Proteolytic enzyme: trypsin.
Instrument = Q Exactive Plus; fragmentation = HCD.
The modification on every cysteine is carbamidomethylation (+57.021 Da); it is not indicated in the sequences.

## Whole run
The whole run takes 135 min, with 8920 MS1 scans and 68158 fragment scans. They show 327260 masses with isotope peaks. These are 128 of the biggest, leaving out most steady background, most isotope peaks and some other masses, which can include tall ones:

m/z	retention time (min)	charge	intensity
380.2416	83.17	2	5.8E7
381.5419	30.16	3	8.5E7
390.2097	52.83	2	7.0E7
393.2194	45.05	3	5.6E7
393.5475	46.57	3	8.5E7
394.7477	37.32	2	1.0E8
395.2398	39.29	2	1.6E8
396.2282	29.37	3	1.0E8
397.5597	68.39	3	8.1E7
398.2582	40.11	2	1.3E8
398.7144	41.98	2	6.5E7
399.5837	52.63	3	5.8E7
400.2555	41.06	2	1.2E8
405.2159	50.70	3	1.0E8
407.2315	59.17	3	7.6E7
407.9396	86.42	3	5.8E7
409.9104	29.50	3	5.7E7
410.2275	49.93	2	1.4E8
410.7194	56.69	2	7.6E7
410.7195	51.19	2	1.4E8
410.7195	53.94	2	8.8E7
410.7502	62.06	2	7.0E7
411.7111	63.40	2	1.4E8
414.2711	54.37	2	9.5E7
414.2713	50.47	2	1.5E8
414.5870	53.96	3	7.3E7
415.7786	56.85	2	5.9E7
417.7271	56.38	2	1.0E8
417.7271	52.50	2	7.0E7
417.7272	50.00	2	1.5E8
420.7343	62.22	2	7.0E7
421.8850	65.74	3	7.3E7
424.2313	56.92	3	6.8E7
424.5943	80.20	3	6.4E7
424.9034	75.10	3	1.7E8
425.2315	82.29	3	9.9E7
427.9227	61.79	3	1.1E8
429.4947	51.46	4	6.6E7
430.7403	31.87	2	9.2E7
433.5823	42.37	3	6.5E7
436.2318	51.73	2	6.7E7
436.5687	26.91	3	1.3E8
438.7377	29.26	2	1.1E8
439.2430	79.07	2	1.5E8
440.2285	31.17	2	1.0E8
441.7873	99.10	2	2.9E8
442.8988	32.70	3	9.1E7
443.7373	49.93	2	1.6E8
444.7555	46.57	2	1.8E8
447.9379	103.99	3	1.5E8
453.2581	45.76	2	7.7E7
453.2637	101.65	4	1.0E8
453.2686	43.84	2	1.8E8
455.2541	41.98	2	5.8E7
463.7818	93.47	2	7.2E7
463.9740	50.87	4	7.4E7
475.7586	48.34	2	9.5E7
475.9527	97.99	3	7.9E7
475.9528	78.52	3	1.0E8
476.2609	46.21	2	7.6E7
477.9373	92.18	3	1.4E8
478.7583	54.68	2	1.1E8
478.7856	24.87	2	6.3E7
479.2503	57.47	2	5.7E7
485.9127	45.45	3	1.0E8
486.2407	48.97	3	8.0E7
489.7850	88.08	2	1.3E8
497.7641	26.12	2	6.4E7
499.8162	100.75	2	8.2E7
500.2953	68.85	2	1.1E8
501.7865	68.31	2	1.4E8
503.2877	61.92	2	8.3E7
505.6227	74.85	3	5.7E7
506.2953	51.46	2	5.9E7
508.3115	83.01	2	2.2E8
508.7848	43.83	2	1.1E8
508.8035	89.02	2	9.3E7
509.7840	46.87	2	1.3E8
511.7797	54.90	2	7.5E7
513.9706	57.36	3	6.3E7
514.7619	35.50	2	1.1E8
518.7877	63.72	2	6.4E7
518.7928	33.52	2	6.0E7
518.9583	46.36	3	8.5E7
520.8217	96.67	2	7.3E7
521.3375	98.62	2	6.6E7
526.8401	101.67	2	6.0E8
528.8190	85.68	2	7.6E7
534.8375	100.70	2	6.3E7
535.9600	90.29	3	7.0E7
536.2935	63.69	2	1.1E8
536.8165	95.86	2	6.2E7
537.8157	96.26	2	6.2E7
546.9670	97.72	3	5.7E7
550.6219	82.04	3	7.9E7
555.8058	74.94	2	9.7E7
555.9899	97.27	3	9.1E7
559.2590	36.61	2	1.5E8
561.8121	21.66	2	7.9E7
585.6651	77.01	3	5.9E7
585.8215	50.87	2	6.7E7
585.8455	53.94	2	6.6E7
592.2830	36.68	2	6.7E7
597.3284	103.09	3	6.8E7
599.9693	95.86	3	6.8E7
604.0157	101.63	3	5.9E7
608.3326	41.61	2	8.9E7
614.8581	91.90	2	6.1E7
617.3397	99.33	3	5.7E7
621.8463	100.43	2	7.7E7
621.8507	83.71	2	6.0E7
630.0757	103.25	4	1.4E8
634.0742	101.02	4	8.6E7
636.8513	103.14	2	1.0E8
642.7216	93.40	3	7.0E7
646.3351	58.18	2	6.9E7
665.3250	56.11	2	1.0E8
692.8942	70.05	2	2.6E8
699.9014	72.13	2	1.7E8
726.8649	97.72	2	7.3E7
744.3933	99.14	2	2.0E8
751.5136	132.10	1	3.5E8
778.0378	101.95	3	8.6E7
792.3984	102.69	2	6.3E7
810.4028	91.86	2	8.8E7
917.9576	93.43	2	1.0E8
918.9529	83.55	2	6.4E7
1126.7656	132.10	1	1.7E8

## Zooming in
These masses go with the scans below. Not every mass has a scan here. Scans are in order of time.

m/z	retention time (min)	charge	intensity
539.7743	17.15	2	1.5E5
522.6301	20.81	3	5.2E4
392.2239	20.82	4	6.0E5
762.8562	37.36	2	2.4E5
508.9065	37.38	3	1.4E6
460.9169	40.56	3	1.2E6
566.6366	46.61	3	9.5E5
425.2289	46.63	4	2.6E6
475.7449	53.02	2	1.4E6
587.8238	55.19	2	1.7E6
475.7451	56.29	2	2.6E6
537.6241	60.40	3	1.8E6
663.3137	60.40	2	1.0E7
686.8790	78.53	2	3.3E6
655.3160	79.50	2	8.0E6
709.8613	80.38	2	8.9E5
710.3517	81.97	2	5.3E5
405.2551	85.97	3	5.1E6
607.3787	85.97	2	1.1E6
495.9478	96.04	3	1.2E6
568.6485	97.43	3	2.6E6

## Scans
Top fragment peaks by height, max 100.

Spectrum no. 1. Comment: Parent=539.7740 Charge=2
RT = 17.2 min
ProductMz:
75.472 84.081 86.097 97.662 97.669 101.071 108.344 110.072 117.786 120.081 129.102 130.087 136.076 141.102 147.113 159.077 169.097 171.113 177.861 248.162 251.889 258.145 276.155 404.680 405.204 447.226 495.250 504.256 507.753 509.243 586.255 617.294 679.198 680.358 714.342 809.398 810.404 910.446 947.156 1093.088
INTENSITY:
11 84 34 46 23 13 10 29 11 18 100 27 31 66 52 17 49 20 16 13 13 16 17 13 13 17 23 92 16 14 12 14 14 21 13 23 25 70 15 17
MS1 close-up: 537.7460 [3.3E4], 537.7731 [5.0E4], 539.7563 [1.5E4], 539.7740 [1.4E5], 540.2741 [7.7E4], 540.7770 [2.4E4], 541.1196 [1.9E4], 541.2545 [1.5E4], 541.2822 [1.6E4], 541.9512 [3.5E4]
Fragment annotation: 147.11 = y1 | 276.16 = y2 | 405.20 = y3 | 680.36 = y5 | 809.40 = y6 | 910.45 = y7 | 504.26 = y8^2 | 169.10 = b2 | 129.10 = y1-H2O | 130.09 = y1-NH3 | 258.15 = y2-H2O | 495.25 = y8-H2O^2 | 141.10 = a2 | 84.08 = K-NH3 immonium | 120.08 = F immonium
Rank 1: APTEFKEEK
Certainty: 0.99
Other possibilities: none close

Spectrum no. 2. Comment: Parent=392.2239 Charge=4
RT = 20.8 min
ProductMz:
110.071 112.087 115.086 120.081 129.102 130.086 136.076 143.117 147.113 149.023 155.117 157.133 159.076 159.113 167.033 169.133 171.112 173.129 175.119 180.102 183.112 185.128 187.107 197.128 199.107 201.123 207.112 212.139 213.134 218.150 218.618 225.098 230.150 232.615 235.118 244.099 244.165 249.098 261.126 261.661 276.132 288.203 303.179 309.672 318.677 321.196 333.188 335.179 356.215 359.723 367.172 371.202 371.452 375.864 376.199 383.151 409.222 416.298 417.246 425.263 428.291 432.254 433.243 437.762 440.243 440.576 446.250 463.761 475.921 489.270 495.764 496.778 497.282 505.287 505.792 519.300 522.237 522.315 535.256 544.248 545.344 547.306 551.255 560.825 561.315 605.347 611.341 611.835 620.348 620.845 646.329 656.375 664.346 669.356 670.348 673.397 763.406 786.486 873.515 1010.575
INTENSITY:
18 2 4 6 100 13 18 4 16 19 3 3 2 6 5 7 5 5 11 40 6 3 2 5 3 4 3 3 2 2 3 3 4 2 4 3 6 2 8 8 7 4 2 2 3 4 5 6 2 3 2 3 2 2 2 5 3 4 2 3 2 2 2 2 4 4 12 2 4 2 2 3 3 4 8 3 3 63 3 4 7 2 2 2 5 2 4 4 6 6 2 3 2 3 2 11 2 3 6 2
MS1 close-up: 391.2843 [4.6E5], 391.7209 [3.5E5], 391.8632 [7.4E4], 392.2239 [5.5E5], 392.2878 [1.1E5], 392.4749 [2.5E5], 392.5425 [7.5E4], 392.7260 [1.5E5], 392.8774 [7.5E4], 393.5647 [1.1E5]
Fragment annotation: 147.11 = y1 | 416.30 = y3 | 545.34 = y4 | 673.40 = y5 | 786.49 = y6 | 873.52 = y7 | 1010.58 = y8 | 505.79 = y8^2 | 620.35 = y10^2 | 446.25 = y11^3 | 230.15 = b2 | 129.10 = y1-H2O | 130.09 = y1-NH3 | 656.38 = y5-NH3 | 497.28 = y8-NH3^2 | 611.34 = y10-H2O^2 | 611.84 = y10-NH3^2 | 212.14 = b2-H2O | 367.17 = int(TQH) | 551.26 = int(PTQHS) | 664.35 = int(PTQHSL) | 110.07 = H immonium | 112.09 = R-NH3 immonium | 620.85 = y10^2 isotope
Rank 1: TKPTQHSLQELRK
Certainty: 0.99
Other possibilities: none close

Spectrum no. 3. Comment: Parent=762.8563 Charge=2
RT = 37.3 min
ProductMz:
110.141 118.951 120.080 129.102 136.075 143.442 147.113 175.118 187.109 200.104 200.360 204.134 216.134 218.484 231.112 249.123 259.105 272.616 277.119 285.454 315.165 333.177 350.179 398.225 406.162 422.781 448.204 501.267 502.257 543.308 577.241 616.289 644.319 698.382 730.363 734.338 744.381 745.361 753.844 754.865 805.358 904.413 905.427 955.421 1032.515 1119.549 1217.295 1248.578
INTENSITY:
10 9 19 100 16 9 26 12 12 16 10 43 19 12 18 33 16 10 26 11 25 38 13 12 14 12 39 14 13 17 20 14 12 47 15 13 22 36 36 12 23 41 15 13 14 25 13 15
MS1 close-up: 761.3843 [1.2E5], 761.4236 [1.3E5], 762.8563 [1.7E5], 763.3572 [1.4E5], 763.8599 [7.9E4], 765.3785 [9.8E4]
Fragment annotation: 147.11 = y1 | 204.13 = y2 | 333.18 = y3 | 448.20 = y4 | 577.24 = y5 | 805.36 = y7 | 904.41 = y8 | 1032.52 = y9 | 1119.55 = y10 | 1248.58 = y11 | 277.12 = b2 | 406.16 = b3 | 129.10 = y1-H2O | 187.11 = y2-NH3 | 315.17 = y3-H2O | 616.29 = y11-NH3^2 | 259.11 = b2-H2O | 249.12 = a2 | 753.84 = precursor-H2O^2 | 216.13 = int(SK) | 120.08 = F immonium
Rank 1: EFESKVEVEN[Deamidated]EGK
Certainty: 0.99
Other possibilities: none close

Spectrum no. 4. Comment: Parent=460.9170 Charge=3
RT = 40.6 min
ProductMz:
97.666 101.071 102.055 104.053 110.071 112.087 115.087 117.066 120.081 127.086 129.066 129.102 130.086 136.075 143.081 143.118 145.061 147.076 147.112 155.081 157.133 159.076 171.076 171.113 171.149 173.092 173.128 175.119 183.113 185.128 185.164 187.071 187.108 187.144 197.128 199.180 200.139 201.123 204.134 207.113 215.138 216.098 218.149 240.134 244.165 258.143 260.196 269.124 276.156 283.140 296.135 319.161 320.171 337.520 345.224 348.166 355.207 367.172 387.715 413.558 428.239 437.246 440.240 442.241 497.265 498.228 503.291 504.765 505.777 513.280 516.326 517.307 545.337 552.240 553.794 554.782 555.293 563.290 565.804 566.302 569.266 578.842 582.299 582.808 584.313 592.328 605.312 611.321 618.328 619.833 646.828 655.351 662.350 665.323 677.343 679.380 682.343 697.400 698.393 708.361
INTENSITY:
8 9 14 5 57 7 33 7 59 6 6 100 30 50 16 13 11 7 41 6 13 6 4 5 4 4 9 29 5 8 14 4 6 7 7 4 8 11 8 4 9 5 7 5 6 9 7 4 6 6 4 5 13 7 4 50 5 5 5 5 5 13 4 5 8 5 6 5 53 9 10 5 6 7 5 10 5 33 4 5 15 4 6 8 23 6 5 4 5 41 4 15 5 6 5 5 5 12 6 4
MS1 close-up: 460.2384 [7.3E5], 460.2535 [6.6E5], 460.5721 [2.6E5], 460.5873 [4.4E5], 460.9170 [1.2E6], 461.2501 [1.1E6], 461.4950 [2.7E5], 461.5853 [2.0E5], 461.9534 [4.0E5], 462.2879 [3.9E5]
Fragment annotation: 175.12 = y1 | 503.29 = y4 | 387.72 = y6^2 | 437.25 = y7^2 | 505.78 = y8^2 | 563.29 = y9^2 | 619.83 = y10^2 | 413.56 = y10^3 | 655.35 = y11^2 | 143.08 = b2 | 428.24 = y7-H2O^2 | 497.27 = y8-NH3^2 | 554.78 = y9-NH3^2 | 611.32 = y10-NH3^2 | 115.09 = a2 | 101.07 = Q immonium | 110.07 = H immonium | 112.09 = R-NH3 immonium
Rank 1: AALN[Deamidated]HVRDSIQR
Certainty: 0.99
Other possibilities: none close

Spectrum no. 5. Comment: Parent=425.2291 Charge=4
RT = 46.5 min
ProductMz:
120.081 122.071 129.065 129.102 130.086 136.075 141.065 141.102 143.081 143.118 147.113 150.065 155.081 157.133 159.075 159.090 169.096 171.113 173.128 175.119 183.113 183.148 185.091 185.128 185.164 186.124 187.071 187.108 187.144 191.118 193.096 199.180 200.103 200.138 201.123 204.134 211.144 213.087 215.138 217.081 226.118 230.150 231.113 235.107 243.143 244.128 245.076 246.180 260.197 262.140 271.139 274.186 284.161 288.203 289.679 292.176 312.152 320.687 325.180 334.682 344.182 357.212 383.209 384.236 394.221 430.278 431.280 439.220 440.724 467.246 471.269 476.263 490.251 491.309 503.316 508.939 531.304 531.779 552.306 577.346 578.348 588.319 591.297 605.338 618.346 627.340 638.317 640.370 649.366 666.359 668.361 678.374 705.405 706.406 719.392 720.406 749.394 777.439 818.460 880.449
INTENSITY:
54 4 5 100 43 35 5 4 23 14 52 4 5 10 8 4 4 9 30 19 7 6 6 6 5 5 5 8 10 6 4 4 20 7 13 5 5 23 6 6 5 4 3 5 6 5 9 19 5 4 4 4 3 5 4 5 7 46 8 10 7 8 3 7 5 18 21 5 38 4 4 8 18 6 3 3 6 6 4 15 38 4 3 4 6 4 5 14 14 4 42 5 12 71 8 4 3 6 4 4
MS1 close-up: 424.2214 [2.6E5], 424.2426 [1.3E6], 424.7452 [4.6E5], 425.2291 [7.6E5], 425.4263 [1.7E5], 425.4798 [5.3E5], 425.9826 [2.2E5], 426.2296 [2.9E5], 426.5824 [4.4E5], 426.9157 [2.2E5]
Fragment annotation: 147.11 = y1 | 246.18 = y2 | 490.25 = y4 | 618.35 = y5 | 719.39 = y6 | 818.46 = y7 | 467.25 = y8^2 | 344.18 = y9^3 | 384.24 = b4 | 531.30 = b5 | 668.36 = b6 | 334.68 = b6^2 | 383.21 = b7^2 | 880.45 = b8 | 440.72 = b8^2 | 129.10 = y1-H2O | 130.09 = y1-NH3 | 357.21 = y3-H2O | 531.78 = b10-H2O^2 | 200.14 = a3 | 640.37 = a6 | 312.15 = int(PDV) | 120.08 = F immonium
Rank 1: GGLRFHPDVTKDEVK
Certainty: 0.99
Other possibilities: none close

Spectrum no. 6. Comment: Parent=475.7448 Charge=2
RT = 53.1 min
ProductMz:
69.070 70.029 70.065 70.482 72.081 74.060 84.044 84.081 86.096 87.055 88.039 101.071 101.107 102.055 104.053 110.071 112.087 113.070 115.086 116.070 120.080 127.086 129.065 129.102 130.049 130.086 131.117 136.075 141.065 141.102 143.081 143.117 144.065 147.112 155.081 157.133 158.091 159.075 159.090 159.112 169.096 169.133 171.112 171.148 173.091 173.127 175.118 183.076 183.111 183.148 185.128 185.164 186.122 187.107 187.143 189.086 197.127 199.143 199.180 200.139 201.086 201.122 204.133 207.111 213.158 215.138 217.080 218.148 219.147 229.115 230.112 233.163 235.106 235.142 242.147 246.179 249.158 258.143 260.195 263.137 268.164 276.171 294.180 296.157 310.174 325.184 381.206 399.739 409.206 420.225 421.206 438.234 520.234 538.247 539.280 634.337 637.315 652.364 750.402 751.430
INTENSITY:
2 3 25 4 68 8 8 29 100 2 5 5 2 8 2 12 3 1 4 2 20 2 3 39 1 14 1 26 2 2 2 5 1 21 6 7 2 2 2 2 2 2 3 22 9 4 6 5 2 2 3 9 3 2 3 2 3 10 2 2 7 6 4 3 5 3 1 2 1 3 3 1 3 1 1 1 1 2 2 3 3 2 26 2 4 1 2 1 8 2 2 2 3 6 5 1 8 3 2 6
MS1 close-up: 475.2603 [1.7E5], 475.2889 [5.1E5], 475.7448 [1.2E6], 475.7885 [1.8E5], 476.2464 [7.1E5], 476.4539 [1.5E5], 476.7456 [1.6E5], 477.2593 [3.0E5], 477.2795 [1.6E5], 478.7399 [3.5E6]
Fragment annotation: 147.11 = y1 | 294.18 = y2 | 409.21 = y3 | 538.25 = y4 | 637.32 = y5 | 750.40 = y6 | 201.09 = b2 | 129.10 = y1-H2O | 130.09 = y1-NH3 | 276.17 = y2-H2O | 520.23 = y4-H2O | 183.08 = b2-H2O | 296.16 = b3-H2O | 102.06 = a1 | 173.09 = a2 | 157.13 = int(AI-CO) | 185.13 = int(AI) | 185.16 = int(IV-CO) | 201.12 = int(VE-CO) | 213.16 = int(IV) | 229.12 = int(VE) | 72.08 = V immonium | 84.04 = E-H2O immonium | 84.08 = K-NH3 immonium | 86.10 = L/I immonium | 101.11 = K immonium | 120.08 = F immonium
Rank 1: EAIVEN[Deamidated]FK
Certainty: 0.99
Other possibilities: none close

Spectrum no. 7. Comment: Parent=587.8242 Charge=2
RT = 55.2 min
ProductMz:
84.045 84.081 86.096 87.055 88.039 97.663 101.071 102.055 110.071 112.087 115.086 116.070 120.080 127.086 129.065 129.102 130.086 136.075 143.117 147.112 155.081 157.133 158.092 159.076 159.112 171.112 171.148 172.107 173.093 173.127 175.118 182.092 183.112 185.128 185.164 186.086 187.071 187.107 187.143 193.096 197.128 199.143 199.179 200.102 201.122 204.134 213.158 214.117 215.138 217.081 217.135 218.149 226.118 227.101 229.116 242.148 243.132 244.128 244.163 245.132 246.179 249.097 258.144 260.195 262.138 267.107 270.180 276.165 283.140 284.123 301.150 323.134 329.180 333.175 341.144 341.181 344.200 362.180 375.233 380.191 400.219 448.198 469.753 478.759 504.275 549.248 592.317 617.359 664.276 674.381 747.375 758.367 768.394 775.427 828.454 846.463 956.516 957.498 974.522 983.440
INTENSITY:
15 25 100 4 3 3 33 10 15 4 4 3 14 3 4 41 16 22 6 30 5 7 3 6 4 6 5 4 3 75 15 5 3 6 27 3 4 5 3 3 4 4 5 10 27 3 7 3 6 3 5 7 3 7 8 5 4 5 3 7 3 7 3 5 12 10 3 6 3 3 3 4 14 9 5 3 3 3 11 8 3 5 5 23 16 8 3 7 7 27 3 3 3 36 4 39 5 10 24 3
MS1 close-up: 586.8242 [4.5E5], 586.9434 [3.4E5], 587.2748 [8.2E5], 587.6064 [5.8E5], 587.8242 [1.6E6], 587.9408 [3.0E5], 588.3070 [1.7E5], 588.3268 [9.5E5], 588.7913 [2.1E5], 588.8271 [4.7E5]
Fragment annotation: 175.12 = y1 | 276.17 = y2 | 375.23 = y3 | 504.28 = y4 | 617.36 = y5 | 674.38 = y6 | 775.43 = y7 | 846.46 = y8 | 974.52 = y9 | 201.12 = b2 | 329.18 = b3 | 400.22 = b4 | 158.09 = y1-NH3 | 828.45 = y8-H2O | 956.52 = y9-H2O | 957.50 = y9-NH3 | 478.76 = y9-H2O^2 | 183.11 = b2-H2O | 173.13 = a2 | 143.12 = int(GL-CO) | 155.08 = int(AT-H2O) | 159.08 = int(TG) | 171.11 = int(GL) | 172.11 = int(QA-CO) | 173.09 = int(AT) | 200.10 = int(QA) | 215.14 = int(LE-CO) | 229.12 = int(EV) | 242.15 = int(IQ) | 243.13 = int(LE) | 283.14 = int(QAT-H2O) | 301.15 = int(QAT) | 84.05 = E-H2O immonium | 86.10 = L/I immonium | 101.07 = Q immonium | 102.06 = E immonium | 112.09 = R-NH3 immonium
Rank 1: SIQATGLEVTR
Certainty: 0.99
Other possibilities: none close

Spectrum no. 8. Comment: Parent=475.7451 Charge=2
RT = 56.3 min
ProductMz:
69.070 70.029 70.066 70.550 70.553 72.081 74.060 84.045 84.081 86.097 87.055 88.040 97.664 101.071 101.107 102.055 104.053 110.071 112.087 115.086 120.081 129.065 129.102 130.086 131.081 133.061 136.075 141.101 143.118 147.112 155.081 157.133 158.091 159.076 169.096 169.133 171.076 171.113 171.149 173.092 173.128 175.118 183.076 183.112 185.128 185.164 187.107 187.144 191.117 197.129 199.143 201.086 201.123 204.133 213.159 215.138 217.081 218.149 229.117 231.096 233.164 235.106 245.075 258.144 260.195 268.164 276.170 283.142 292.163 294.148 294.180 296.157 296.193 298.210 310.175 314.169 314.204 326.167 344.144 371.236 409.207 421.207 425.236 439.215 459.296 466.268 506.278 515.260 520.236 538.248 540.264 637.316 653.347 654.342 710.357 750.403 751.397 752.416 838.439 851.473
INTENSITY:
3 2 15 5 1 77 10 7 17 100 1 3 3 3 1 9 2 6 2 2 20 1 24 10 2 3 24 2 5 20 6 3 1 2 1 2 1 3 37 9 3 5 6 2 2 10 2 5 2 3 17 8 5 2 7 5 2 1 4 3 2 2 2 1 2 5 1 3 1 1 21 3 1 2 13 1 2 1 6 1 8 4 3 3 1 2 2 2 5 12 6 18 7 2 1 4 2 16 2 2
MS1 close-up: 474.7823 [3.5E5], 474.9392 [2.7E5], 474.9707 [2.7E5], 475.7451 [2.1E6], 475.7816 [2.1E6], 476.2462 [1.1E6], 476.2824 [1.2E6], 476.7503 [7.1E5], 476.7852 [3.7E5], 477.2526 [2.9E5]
Same precursor as scan 6, but 3 min later. The peaks in common include that scan's b2, y1, y2, y3, y4, y5 and y6.
Fragment annotation: 147.11 = y1 | 294.18 = y2 | 409.21 = y3 | 538.25 = y4 | 637.32 = y5 | 750.40 = y6 | 201.09 = b2 | 314.17 = b3 | 129.10 = y1-H2O | 130.09 = y1-NH3 | 276.17 = y2-H2O | 520.24 = y4-H2O | 183.08 = b2-H2O | 296.16 = b3-H2O | 102.06 = a1 | 173.09 = a2 | 157.13 = int(AI-CO) | 185.13 = int(AI) | 185.16 = int(IV-CO) | 201.12 = int(VE-CO) | 213.16 = int(IV) | 217.08 = int(EN[Deamidated]-CO) | 229.12 = int(VE) | 245.08 = int(EN[Deamidated]) | 344.14 = int(VEN[Deamidated]) | 72.08 = V immonium | 84.05 = E-H2O immonium | 84.08 = K-NH3 immonium | 86.10 = L/I immonium | 101.11 = K immonium | 120.08 = F immonium
Rank 1: EAIVEN[Deamidated]FK
Certainty: 0.99
Other possibilities: none close

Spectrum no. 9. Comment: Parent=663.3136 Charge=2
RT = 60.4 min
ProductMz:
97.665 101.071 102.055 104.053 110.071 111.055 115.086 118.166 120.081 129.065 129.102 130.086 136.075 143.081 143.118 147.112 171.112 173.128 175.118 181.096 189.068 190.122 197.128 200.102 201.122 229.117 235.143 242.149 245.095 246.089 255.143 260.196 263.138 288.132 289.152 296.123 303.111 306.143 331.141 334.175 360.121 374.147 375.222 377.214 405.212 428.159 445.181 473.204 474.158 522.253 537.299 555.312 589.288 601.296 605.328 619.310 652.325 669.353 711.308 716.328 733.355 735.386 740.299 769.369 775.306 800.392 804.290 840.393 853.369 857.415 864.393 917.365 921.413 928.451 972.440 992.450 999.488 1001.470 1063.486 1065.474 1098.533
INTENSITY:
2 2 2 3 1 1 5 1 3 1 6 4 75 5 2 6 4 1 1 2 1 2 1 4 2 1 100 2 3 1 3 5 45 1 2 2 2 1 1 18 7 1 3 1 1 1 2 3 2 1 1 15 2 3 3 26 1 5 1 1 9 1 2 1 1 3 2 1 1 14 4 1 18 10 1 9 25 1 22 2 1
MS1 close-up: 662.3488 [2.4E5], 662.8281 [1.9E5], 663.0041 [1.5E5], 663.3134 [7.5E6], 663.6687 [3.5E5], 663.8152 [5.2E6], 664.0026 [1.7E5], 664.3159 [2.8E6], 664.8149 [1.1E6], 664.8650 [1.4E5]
Fragment annotation: 147.11 = y1 | 260.20 = y2 | 375.22 = y3 | 522.25 = y4 | 619.31 = y5 | 733.36 = y6 | 864.39 = y7 | 921.41 = y8 | 992.45 = y9 | 1063.49 = y10 | 263.14 = b2 | 334.18 = b3 | 405.21 = b4 | 129.10 = y1-H2O | 130.09 = y1-NH3 | 555.31 = y5-CH4SO | 601.30 = y5-H2O | 669.35 = y6-CH4SO | 716.33 = y6-NH3 | 800.39 = y7-CH4SO | 857.42 = y8-CH4SO | 928.45 = y9-CH4SO | 999.49 = y10-CH4SO | 235.14 = a2 | 377.21 = a4 | 101.07 = int(AG-CO) | 115.09 = int(AA-CO) | 129.07 = int(AG) | 143.08 = int(AA) | 143.12 = int(VA-CO) | 171.11 = int(VA) | 189.07 = int(GM) | 200.10 = int(AAG) | 201.12 = int(DL-CO) | 229.12 = int(DL) | 242.15 = int(VAA) | 245.10 = int(PM[Oxidation]) | 246.09 = int(MN) | 303.11 = int(GMN) | 331.14 = int(AAGM) | 360.12 = int(PM[Oxidation]D) | 374.15 = int(AGMN) | 473.20 = int(PM[Oxidation]DL) | 104.05 = M immonium | 136.08 = Y immonium
Rank 1: YVAAGMNPM[Oxidation]DLK
Certainty: 0.99
Other possibilities: none close

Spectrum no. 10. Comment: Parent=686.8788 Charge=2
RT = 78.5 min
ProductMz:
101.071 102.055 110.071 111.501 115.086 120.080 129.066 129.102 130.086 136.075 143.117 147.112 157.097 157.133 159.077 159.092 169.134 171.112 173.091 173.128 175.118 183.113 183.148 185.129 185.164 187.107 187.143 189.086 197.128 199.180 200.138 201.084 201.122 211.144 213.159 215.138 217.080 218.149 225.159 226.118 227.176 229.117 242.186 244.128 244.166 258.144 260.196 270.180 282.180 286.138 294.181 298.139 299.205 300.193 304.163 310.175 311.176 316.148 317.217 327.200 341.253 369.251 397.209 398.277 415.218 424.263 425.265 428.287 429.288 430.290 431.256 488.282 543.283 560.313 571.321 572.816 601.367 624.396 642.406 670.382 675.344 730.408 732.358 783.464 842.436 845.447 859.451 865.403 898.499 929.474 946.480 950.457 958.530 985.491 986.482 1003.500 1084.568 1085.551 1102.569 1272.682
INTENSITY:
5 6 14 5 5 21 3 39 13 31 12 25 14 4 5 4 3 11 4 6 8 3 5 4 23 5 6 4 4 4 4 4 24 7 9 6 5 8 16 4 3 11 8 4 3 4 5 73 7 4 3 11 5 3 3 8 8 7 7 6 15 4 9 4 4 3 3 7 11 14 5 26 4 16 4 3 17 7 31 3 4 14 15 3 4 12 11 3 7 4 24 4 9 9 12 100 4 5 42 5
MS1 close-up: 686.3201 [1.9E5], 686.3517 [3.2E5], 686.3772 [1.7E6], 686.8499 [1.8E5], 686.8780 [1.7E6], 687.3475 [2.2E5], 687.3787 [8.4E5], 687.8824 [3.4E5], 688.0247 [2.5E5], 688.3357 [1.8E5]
Fragment annotation: 147.11 = y1 | 260.20 = y2 | 317.22 = y3 | 431.26 = y4 | 488.28 = y5 | 601.37 = y6 | 730.41 = y7 | 859.45 = y8 | 946.48 = y9 | 1003.50 = y10 | 1102.57 = y11 | 1272.68 = y13 | 157.10 = b2 | 270.18 = b3 | 369.25 = b4 | 130.09 = y1-NH3 | 299.21 = y3-H2O | 300.19 = y3-NH3 | 985.49 = y10-H2O | 986.48 = y10-NH3 | 1084.57 = y11-H2O | 1085.55 = y11-NH3 | 129.10 = a2 | 242.19 = a3 | 341.25 = a4 | 143.12 = int(GI-CO) | 171.11 = int(GI) | 185.16 = int(IV-CO) | 189.09 = int(SE-CO) | 213.16 = int(IV) | 217.08 = int(SE) | 226.12 = int(VGS-H2O) | 244.13 = int(VGS) | 327.20 = int(GIVG) | 102.06 = E immonium
Rank 1: VGIVGSEELGNGLK at M+1
Certainty: 0.99
Other possibilities: none close

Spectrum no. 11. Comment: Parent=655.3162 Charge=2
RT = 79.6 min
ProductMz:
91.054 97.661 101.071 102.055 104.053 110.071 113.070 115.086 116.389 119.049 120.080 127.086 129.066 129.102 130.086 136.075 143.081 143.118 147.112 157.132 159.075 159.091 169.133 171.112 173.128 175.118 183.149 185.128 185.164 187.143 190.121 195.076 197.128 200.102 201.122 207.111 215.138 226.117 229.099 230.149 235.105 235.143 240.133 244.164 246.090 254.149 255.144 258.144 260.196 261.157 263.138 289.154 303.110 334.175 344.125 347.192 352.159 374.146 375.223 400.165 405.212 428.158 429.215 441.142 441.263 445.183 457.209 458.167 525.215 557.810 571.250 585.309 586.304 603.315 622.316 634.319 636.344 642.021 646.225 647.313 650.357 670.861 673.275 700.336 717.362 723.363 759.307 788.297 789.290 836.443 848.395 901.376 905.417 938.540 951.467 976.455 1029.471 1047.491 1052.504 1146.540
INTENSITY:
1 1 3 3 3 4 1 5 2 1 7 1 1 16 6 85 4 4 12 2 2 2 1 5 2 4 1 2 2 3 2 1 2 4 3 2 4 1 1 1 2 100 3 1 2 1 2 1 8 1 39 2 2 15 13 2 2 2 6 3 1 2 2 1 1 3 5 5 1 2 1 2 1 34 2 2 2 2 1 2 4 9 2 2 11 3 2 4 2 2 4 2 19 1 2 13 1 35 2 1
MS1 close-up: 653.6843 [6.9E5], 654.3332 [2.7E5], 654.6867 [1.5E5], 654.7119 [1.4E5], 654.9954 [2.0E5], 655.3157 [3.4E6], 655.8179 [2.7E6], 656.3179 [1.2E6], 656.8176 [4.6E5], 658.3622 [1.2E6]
Compared with scan 9, this peptide measures about 15.99 Da lighter. Recurring here: scan 9's b2, b3, b4, y1, y2 and y3. Shifted by that mass: that scan's y5 to 603.32, y6 to 717.36, y7 to 848.40, y8 to 905.42, y9 to 976.46.
Fragment annotation: 147.11 = y1 | 260.20 = y2 | 375.22 = y3 | 603.32 = y5 | 717.36 = y6 | 848.40 = y7 | 905.42 = y8 | 976.46 = y9 | 1047.49 = y10 | 263.14 = b2 | 334.18 = b3 | 405.21 = b4 | 129.10 = y1-H2O | 130.09 = y1-NH3 | 585.31 = y5-H2O | 700.34 = y6-NH3 | 235.14 = a2 | 101.07 = int(AG-CO) | 115.09 = int(AA-CO) | 129.07 = int(AG) | 143.08 = int(AA) | 143.12 = int(VA-CO) | 171.11 = int(VA) | 200.10 = int(AAG) | 229.10 = int(PM) | 246.09 = int(MN) | 303.11 = int(GMN) | 344.13 = int(PMD) | 374.15 = int(AGMN) | 400.17 = int(GMNP) | 457.21 = int(PMDL) | 458.17 = int(NPMD) | 104.05 = M immonium | 136.08 = Y immonium
Rank 1: YVAAGMNPMDLK
Certainty: 0.99
Other possibilities: none close

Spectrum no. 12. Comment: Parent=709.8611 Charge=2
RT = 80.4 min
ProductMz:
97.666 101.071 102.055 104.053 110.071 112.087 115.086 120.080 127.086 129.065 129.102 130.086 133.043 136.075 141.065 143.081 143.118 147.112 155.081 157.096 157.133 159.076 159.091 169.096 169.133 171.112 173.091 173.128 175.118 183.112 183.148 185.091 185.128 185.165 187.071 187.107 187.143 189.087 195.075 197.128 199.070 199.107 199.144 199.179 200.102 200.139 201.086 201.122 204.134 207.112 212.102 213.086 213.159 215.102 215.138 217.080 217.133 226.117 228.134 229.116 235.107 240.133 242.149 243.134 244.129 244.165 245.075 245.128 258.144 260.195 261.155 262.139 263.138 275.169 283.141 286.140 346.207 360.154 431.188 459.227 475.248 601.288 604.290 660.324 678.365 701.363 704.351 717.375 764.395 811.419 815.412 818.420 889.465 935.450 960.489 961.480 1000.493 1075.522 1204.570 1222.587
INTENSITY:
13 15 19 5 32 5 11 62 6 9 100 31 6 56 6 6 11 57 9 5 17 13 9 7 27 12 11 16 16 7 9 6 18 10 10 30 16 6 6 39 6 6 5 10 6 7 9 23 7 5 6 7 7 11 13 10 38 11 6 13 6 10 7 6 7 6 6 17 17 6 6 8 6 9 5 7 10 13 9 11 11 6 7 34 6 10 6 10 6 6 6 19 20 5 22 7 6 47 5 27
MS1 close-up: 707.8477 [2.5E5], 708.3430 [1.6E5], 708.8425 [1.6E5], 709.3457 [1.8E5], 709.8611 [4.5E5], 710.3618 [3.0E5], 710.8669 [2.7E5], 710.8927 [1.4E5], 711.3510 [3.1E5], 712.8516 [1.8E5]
Fragment annotation: 147.11 = y1 | 275.17 = y2 | 346.21 = y3 | 475.25 = y4 | 604.29 = y5 | 717.38 = y6 | 818.42 = y7 | 889.47 = y8 | 960.49 = y9 | 1075.52 = y10 | 1222.59 = y11 | 660.32 = y12^2 | 197.13 = b2 | 459.23 = b4 | 601.29 = b6 | 129.10 = y1-H2O | 130.09 = y1-NH3 | 258.14 = y2-NH3 | 1204.57 = y11-H2O | 169.13 = a2 | 226.12 = int(AAT-H2O) | 244.13 = int(AAT) | 360.15 = int(PFD) | 431.19 = int(PFDA) | 101.07 = Q immonium | 102.06 = E immonium | 120.08 = F immonium
Rank 1: VPFDAATLEEAQK
Certainty: 0.99
Other possibilities: none close

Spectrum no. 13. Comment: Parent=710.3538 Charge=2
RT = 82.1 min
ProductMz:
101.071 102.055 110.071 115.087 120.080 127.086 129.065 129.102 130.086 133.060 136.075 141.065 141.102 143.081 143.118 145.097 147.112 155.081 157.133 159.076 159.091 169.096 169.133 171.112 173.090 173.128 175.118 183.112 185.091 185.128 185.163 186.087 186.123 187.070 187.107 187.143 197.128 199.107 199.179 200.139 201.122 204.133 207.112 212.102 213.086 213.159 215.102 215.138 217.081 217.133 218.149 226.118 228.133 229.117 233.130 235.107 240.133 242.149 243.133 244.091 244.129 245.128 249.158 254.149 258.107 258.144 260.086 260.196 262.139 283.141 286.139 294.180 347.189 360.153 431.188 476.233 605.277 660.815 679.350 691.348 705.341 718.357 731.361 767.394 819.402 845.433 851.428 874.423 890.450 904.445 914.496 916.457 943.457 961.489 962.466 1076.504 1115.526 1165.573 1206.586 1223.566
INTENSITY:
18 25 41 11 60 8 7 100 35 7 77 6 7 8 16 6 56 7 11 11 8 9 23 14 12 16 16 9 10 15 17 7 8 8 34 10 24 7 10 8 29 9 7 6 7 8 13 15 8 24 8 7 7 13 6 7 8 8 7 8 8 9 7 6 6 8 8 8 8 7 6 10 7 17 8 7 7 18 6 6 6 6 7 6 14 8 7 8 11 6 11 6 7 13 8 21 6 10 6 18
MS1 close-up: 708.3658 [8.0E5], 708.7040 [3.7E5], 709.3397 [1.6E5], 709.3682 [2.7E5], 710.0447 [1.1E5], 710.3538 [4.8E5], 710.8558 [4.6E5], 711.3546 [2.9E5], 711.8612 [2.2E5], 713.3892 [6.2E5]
Relative to scan 12, the neutral mass is about 0.99 Da heavier. Recurring here: scan 12's b2 and y1. Shifted by that mass: that scan's y3 to 347.19, y4 to 476.23, y5 to 605.28, y6 to 718.36, y7 to 819.40.
Fragment annotation: 147.11 = y1 | 347.19 = y3 | 476.23 = y4 | 605.28 = y5 | 718.36 = y6 | 819.40 = y7 | 890.45 = y8 | 961.49 = y9 | 1076.50 = y10 | 1223.57 = y11 | 660.82 = y12^2 | 197.13 = b2 | 129.10 = y1-H2O | 130.09 = y1-NH3 | 258.14 = y2-H2O | 943.46 = y9-H2O | 169.13 = a2 | 226.12 = int(AAT-H2O) | 244.13 = int(AAT) | 258.11 = int(DAA) | 360.15 = int(PFD) | 431.19 = int(PFDA) | 102.06 = E immonium | 120.08 = F immonium
Rank 1: VPFDAATLEEAQ[Deamidated]K
Certainty: 0.98
Other possibilities: none close

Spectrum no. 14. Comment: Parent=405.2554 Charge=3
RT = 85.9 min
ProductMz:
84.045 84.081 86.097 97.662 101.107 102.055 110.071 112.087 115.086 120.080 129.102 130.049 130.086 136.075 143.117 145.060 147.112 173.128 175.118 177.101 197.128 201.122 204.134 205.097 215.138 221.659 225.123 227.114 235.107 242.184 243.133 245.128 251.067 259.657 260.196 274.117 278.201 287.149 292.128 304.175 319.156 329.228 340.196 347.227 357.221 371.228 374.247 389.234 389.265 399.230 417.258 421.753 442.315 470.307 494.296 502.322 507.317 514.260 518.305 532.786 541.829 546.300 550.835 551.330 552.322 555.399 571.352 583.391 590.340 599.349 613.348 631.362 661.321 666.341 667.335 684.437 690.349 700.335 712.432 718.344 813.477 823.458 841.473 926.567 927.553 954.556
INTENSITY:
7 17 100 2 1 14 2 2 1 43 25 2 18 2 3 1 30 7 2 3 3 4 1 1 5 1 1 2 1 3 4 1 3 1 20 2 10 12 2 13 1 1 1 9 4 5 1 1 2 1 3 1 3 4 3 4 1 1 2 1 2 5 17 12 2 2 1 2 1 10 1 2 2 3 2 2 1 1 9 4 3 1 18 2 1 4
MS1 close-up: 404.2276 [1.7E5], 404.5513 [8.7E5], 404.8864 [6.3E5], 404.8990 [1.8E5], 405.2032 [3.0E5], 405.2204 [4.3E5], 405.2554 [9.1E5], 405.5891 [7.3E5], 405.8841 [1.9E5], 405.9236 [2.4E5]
Fragment annotation: 147.11 = y1 | 260.20 = y2 | 389.23 = y3 | 502.32 = y4 | 631.36 = y5 | 507.32 = y8^2 | 550.84 = y9^2 | 201.12 = b2 | 357.22 = b3 | 470.31 = b4 | 583.39 = b5 | 712.43 = b6 | 954.56 = b8 | 129.10 = y1-H2O | 130.09 = y1-NH3 | 242.18 = y2-H2O | 371.23 = y3-H2O | 613.35 = y5-H2O | 541.83 = y9-H2O^2 | 340.20 = b3-NH3 | 173.13 = a2 | 329.23 = a3 | 442.32 = a4 | 555.40 = a5 | 684.44 = a6 | 926.57 = a8 | 215.14 = int(LE-CO) | 225.12 = int(LE-H2O) | 243.13 = int(LE) | 84.05 = E-H2O immonium | 84.08 = K-NH3 immonium | 86.10 = L/I immonium | 101.11 = K immonium | 102.06 = E immonium | 112.09 = R-NH3 immonium
Rank 1: ISRLLEIELK
Certainty: 0.99
Other possibilities: none close
Further peaks fit a co-eluting peptide: FRIEDGFSLK [z=3] - 304.18 = b2 | 347.23 = y3 | 417.26 = b3 | 494.30 = y4 | 546.30 = b4 | 666.34 = y6 | 718.34 = b6

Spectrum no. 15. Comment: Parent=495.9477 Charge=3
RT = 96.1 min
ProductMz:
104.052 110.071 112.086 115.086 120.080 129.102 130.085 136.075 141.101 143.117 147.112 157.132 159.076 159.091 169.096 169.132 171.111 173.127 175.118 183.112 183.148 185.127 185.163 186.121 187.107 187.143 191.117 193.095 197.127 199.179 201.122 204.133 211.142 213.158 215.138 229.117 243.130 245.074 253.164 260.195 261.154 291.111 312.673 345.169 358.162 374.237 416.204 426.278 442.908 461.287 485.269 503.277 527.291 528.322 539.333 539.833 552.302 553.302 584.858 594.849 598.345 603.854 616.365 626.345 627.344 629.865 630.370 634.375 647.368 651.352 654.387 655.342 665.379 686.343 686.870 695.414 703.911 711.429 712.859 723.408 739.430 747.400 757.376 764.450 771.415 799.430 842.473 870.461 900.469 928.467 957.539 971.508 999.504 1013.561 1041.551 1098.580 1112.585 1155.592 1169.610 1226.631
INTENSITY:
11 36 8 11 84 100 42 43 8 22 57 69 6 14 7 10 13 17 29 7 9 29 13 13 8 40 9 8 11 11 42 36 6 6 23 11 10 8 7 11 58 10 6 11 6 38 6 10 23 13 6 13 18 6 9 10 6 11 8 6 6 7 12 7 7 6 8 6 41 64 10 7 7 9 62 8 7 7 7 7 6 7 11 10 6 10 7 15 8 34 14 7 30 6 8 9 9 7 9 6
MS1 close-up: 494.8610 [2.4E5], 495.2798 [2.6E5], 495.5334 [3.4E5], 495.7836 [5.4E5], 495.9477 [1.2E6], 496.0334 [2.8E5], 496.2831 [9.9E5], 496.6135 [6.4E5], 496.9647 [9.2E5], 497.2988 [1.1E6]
Fragment annotation: 147.11 = y1 | 204.13 = y2 | 261.15 = y3 | 374.24 = y4 | 503.28 = y5 | 616.37 = y6 | 747.40 = y7 | 957.54 = y9 | 651.35 = y12^2 | 686.87 = y13^2 | 185.13 = b2 | 626.35 = b6 | 739.43 = b7 | 870.46 = b8 | 1112.59 = b10 | 129.10 = y1-H2O | 130.09 = y1-NH3 | 186.12 = y2-H2O | 187.11 = y2-NH3 | 485.27 = y5-H2O | 598.35 = y6-H2O | 842.47 = y8-H2O | 157.13 = a2 | 711.43 = a7 | 345.17 = int(GMR) | 416.20 = int(AGMR) | 104.05 = M immonium | 112.09 = R-NH3 immonium
Rank 1: LAGMRPIMLELGGK
Certainty: 0.99
Other possibilities: none close

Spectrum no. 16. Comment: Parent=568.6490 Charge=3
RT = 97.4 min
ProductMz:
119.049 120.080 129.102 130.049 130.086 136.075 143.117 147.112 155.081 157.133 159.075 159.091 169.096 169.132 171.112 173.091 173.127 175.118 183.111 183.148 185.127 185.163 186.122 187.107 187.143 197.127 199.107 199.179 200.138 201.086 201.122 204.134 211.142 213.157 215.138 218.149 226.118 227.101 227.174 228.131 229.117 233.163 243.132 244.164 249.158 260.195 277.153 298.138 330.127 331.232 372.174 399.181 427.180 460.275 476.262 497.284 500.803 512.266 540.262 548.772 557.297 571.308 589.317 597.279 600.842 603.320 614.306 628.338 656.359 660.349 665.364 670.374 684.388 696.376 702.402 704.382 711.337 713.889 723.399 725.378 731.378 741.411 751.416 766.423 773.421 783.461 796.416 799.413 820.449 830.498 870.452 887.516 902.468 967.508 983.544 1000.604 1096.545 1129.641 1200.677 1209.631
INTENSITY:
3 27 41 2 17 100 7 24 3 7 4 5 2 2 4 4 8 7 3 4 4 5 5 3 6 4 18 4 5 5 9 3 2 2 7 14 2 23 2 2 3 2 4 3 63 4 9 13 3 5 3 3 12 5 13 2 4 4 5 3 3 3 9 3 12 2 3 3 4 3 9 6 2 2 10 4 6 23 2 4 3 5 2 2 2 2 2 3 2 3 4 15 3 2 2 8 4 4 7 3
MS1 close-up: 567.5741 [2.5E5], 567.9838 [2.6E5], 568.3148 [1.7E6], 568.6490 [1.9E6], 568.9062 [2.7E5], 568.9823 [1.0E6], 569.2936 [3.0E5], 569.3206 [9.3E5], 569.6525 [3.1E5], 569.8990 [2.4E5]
Fragment annotation: 147.11 = y1 | 218.15 = y2 | 331.23 = y3 | 460.28 = y4 | 589.32 = y5 | 702.40 = y6 | 830.50 = y7 | 887.52 = y8 | 1000.60 = y9 | 500.80 = y9^2 | 1129.64 = y10 | 1200.68 = y11 | 600.84 = y11^2 | 665.36 = y12^2 | 713.89 = y13^2 | 476.26 = y13^3 | 277.15 = b2 | 129.10 = y1-H2O | 130.09 = y1-NH3 | 200.14 = y2-H2O | 201.12 = y2-NH3 | 571.31 = y5-H2O | 684.39 = y6-H2O | 656.36 = y12-H2O^2 | 249.16 = a2 | 143.12 = int(LG-CO) | 157.13 = int(IA-CO) | 171.11 = int(LG) | 173.09 = int(EA-CO) | 183.15 = int(LP-CO) | 185.13 = int(IA) | 186.12 = int(GK) | 199.11 = int(PE-CO) | 201.09 = int(EA) | 211.14 = int(LP) | 215.14 = int(EL-CO) | 227.10 = int(PE) | 243.13 = int(EL) | 298.14 = int(PEA) | 330.13 = int(EAE) | 372.17 = int(IEE) | 427.18 = int(PEAE) | 540.26 = int(PEAEL) | 136.08 = Y immonium
Rank 1: YLPEAELGKIEEIAK at M+1
Certainty: 0.99
Other possibilities: none close

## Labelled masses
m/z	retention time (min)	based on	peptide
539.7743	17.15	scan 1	APTEFKEEK
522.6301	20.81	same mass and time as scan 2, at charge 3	TKPTQHSLQELRK
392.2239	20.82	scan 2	TKPTQHSLQELRK
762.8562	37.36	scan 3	EFESKVEVEN[Deamidated]EGK
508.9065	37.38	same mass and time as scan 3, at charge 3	EFESKVEVEN[Deamidated]EGK
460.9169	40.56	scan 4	AALN[Deamidated]HVRDSIQR
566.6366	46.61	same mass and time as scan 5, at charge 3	GGLRFHPDVTKDEVK
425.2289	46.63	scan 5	GGLRFHPDVTKDEVK
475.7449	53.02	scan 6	EAIVEN[Deamidated]FK
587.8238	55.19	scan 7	SIQATGLEVTR
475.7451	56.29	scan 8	EAIVEN[Deamidated]FK
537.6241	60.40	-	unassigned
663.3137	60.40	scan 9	YVAAGMNPM[Oxidation]DLK
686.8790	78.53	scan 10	VGIVGSEELGNGLK at M+1
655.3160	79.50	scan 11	YVAAGMNPMDLK
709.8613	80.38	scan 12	VPFDAATLEEAQK
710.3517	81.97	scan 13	VPFDAATLEEAQ[Deamidated]K
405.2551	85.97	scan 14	ISRLLEIELK
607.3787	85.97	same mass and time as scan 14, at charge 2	ISRLLEIELK
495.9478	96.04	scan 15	LAGMRPIMLELGGK
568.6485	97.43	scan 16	YLPEAELGKIEEIAK at M+1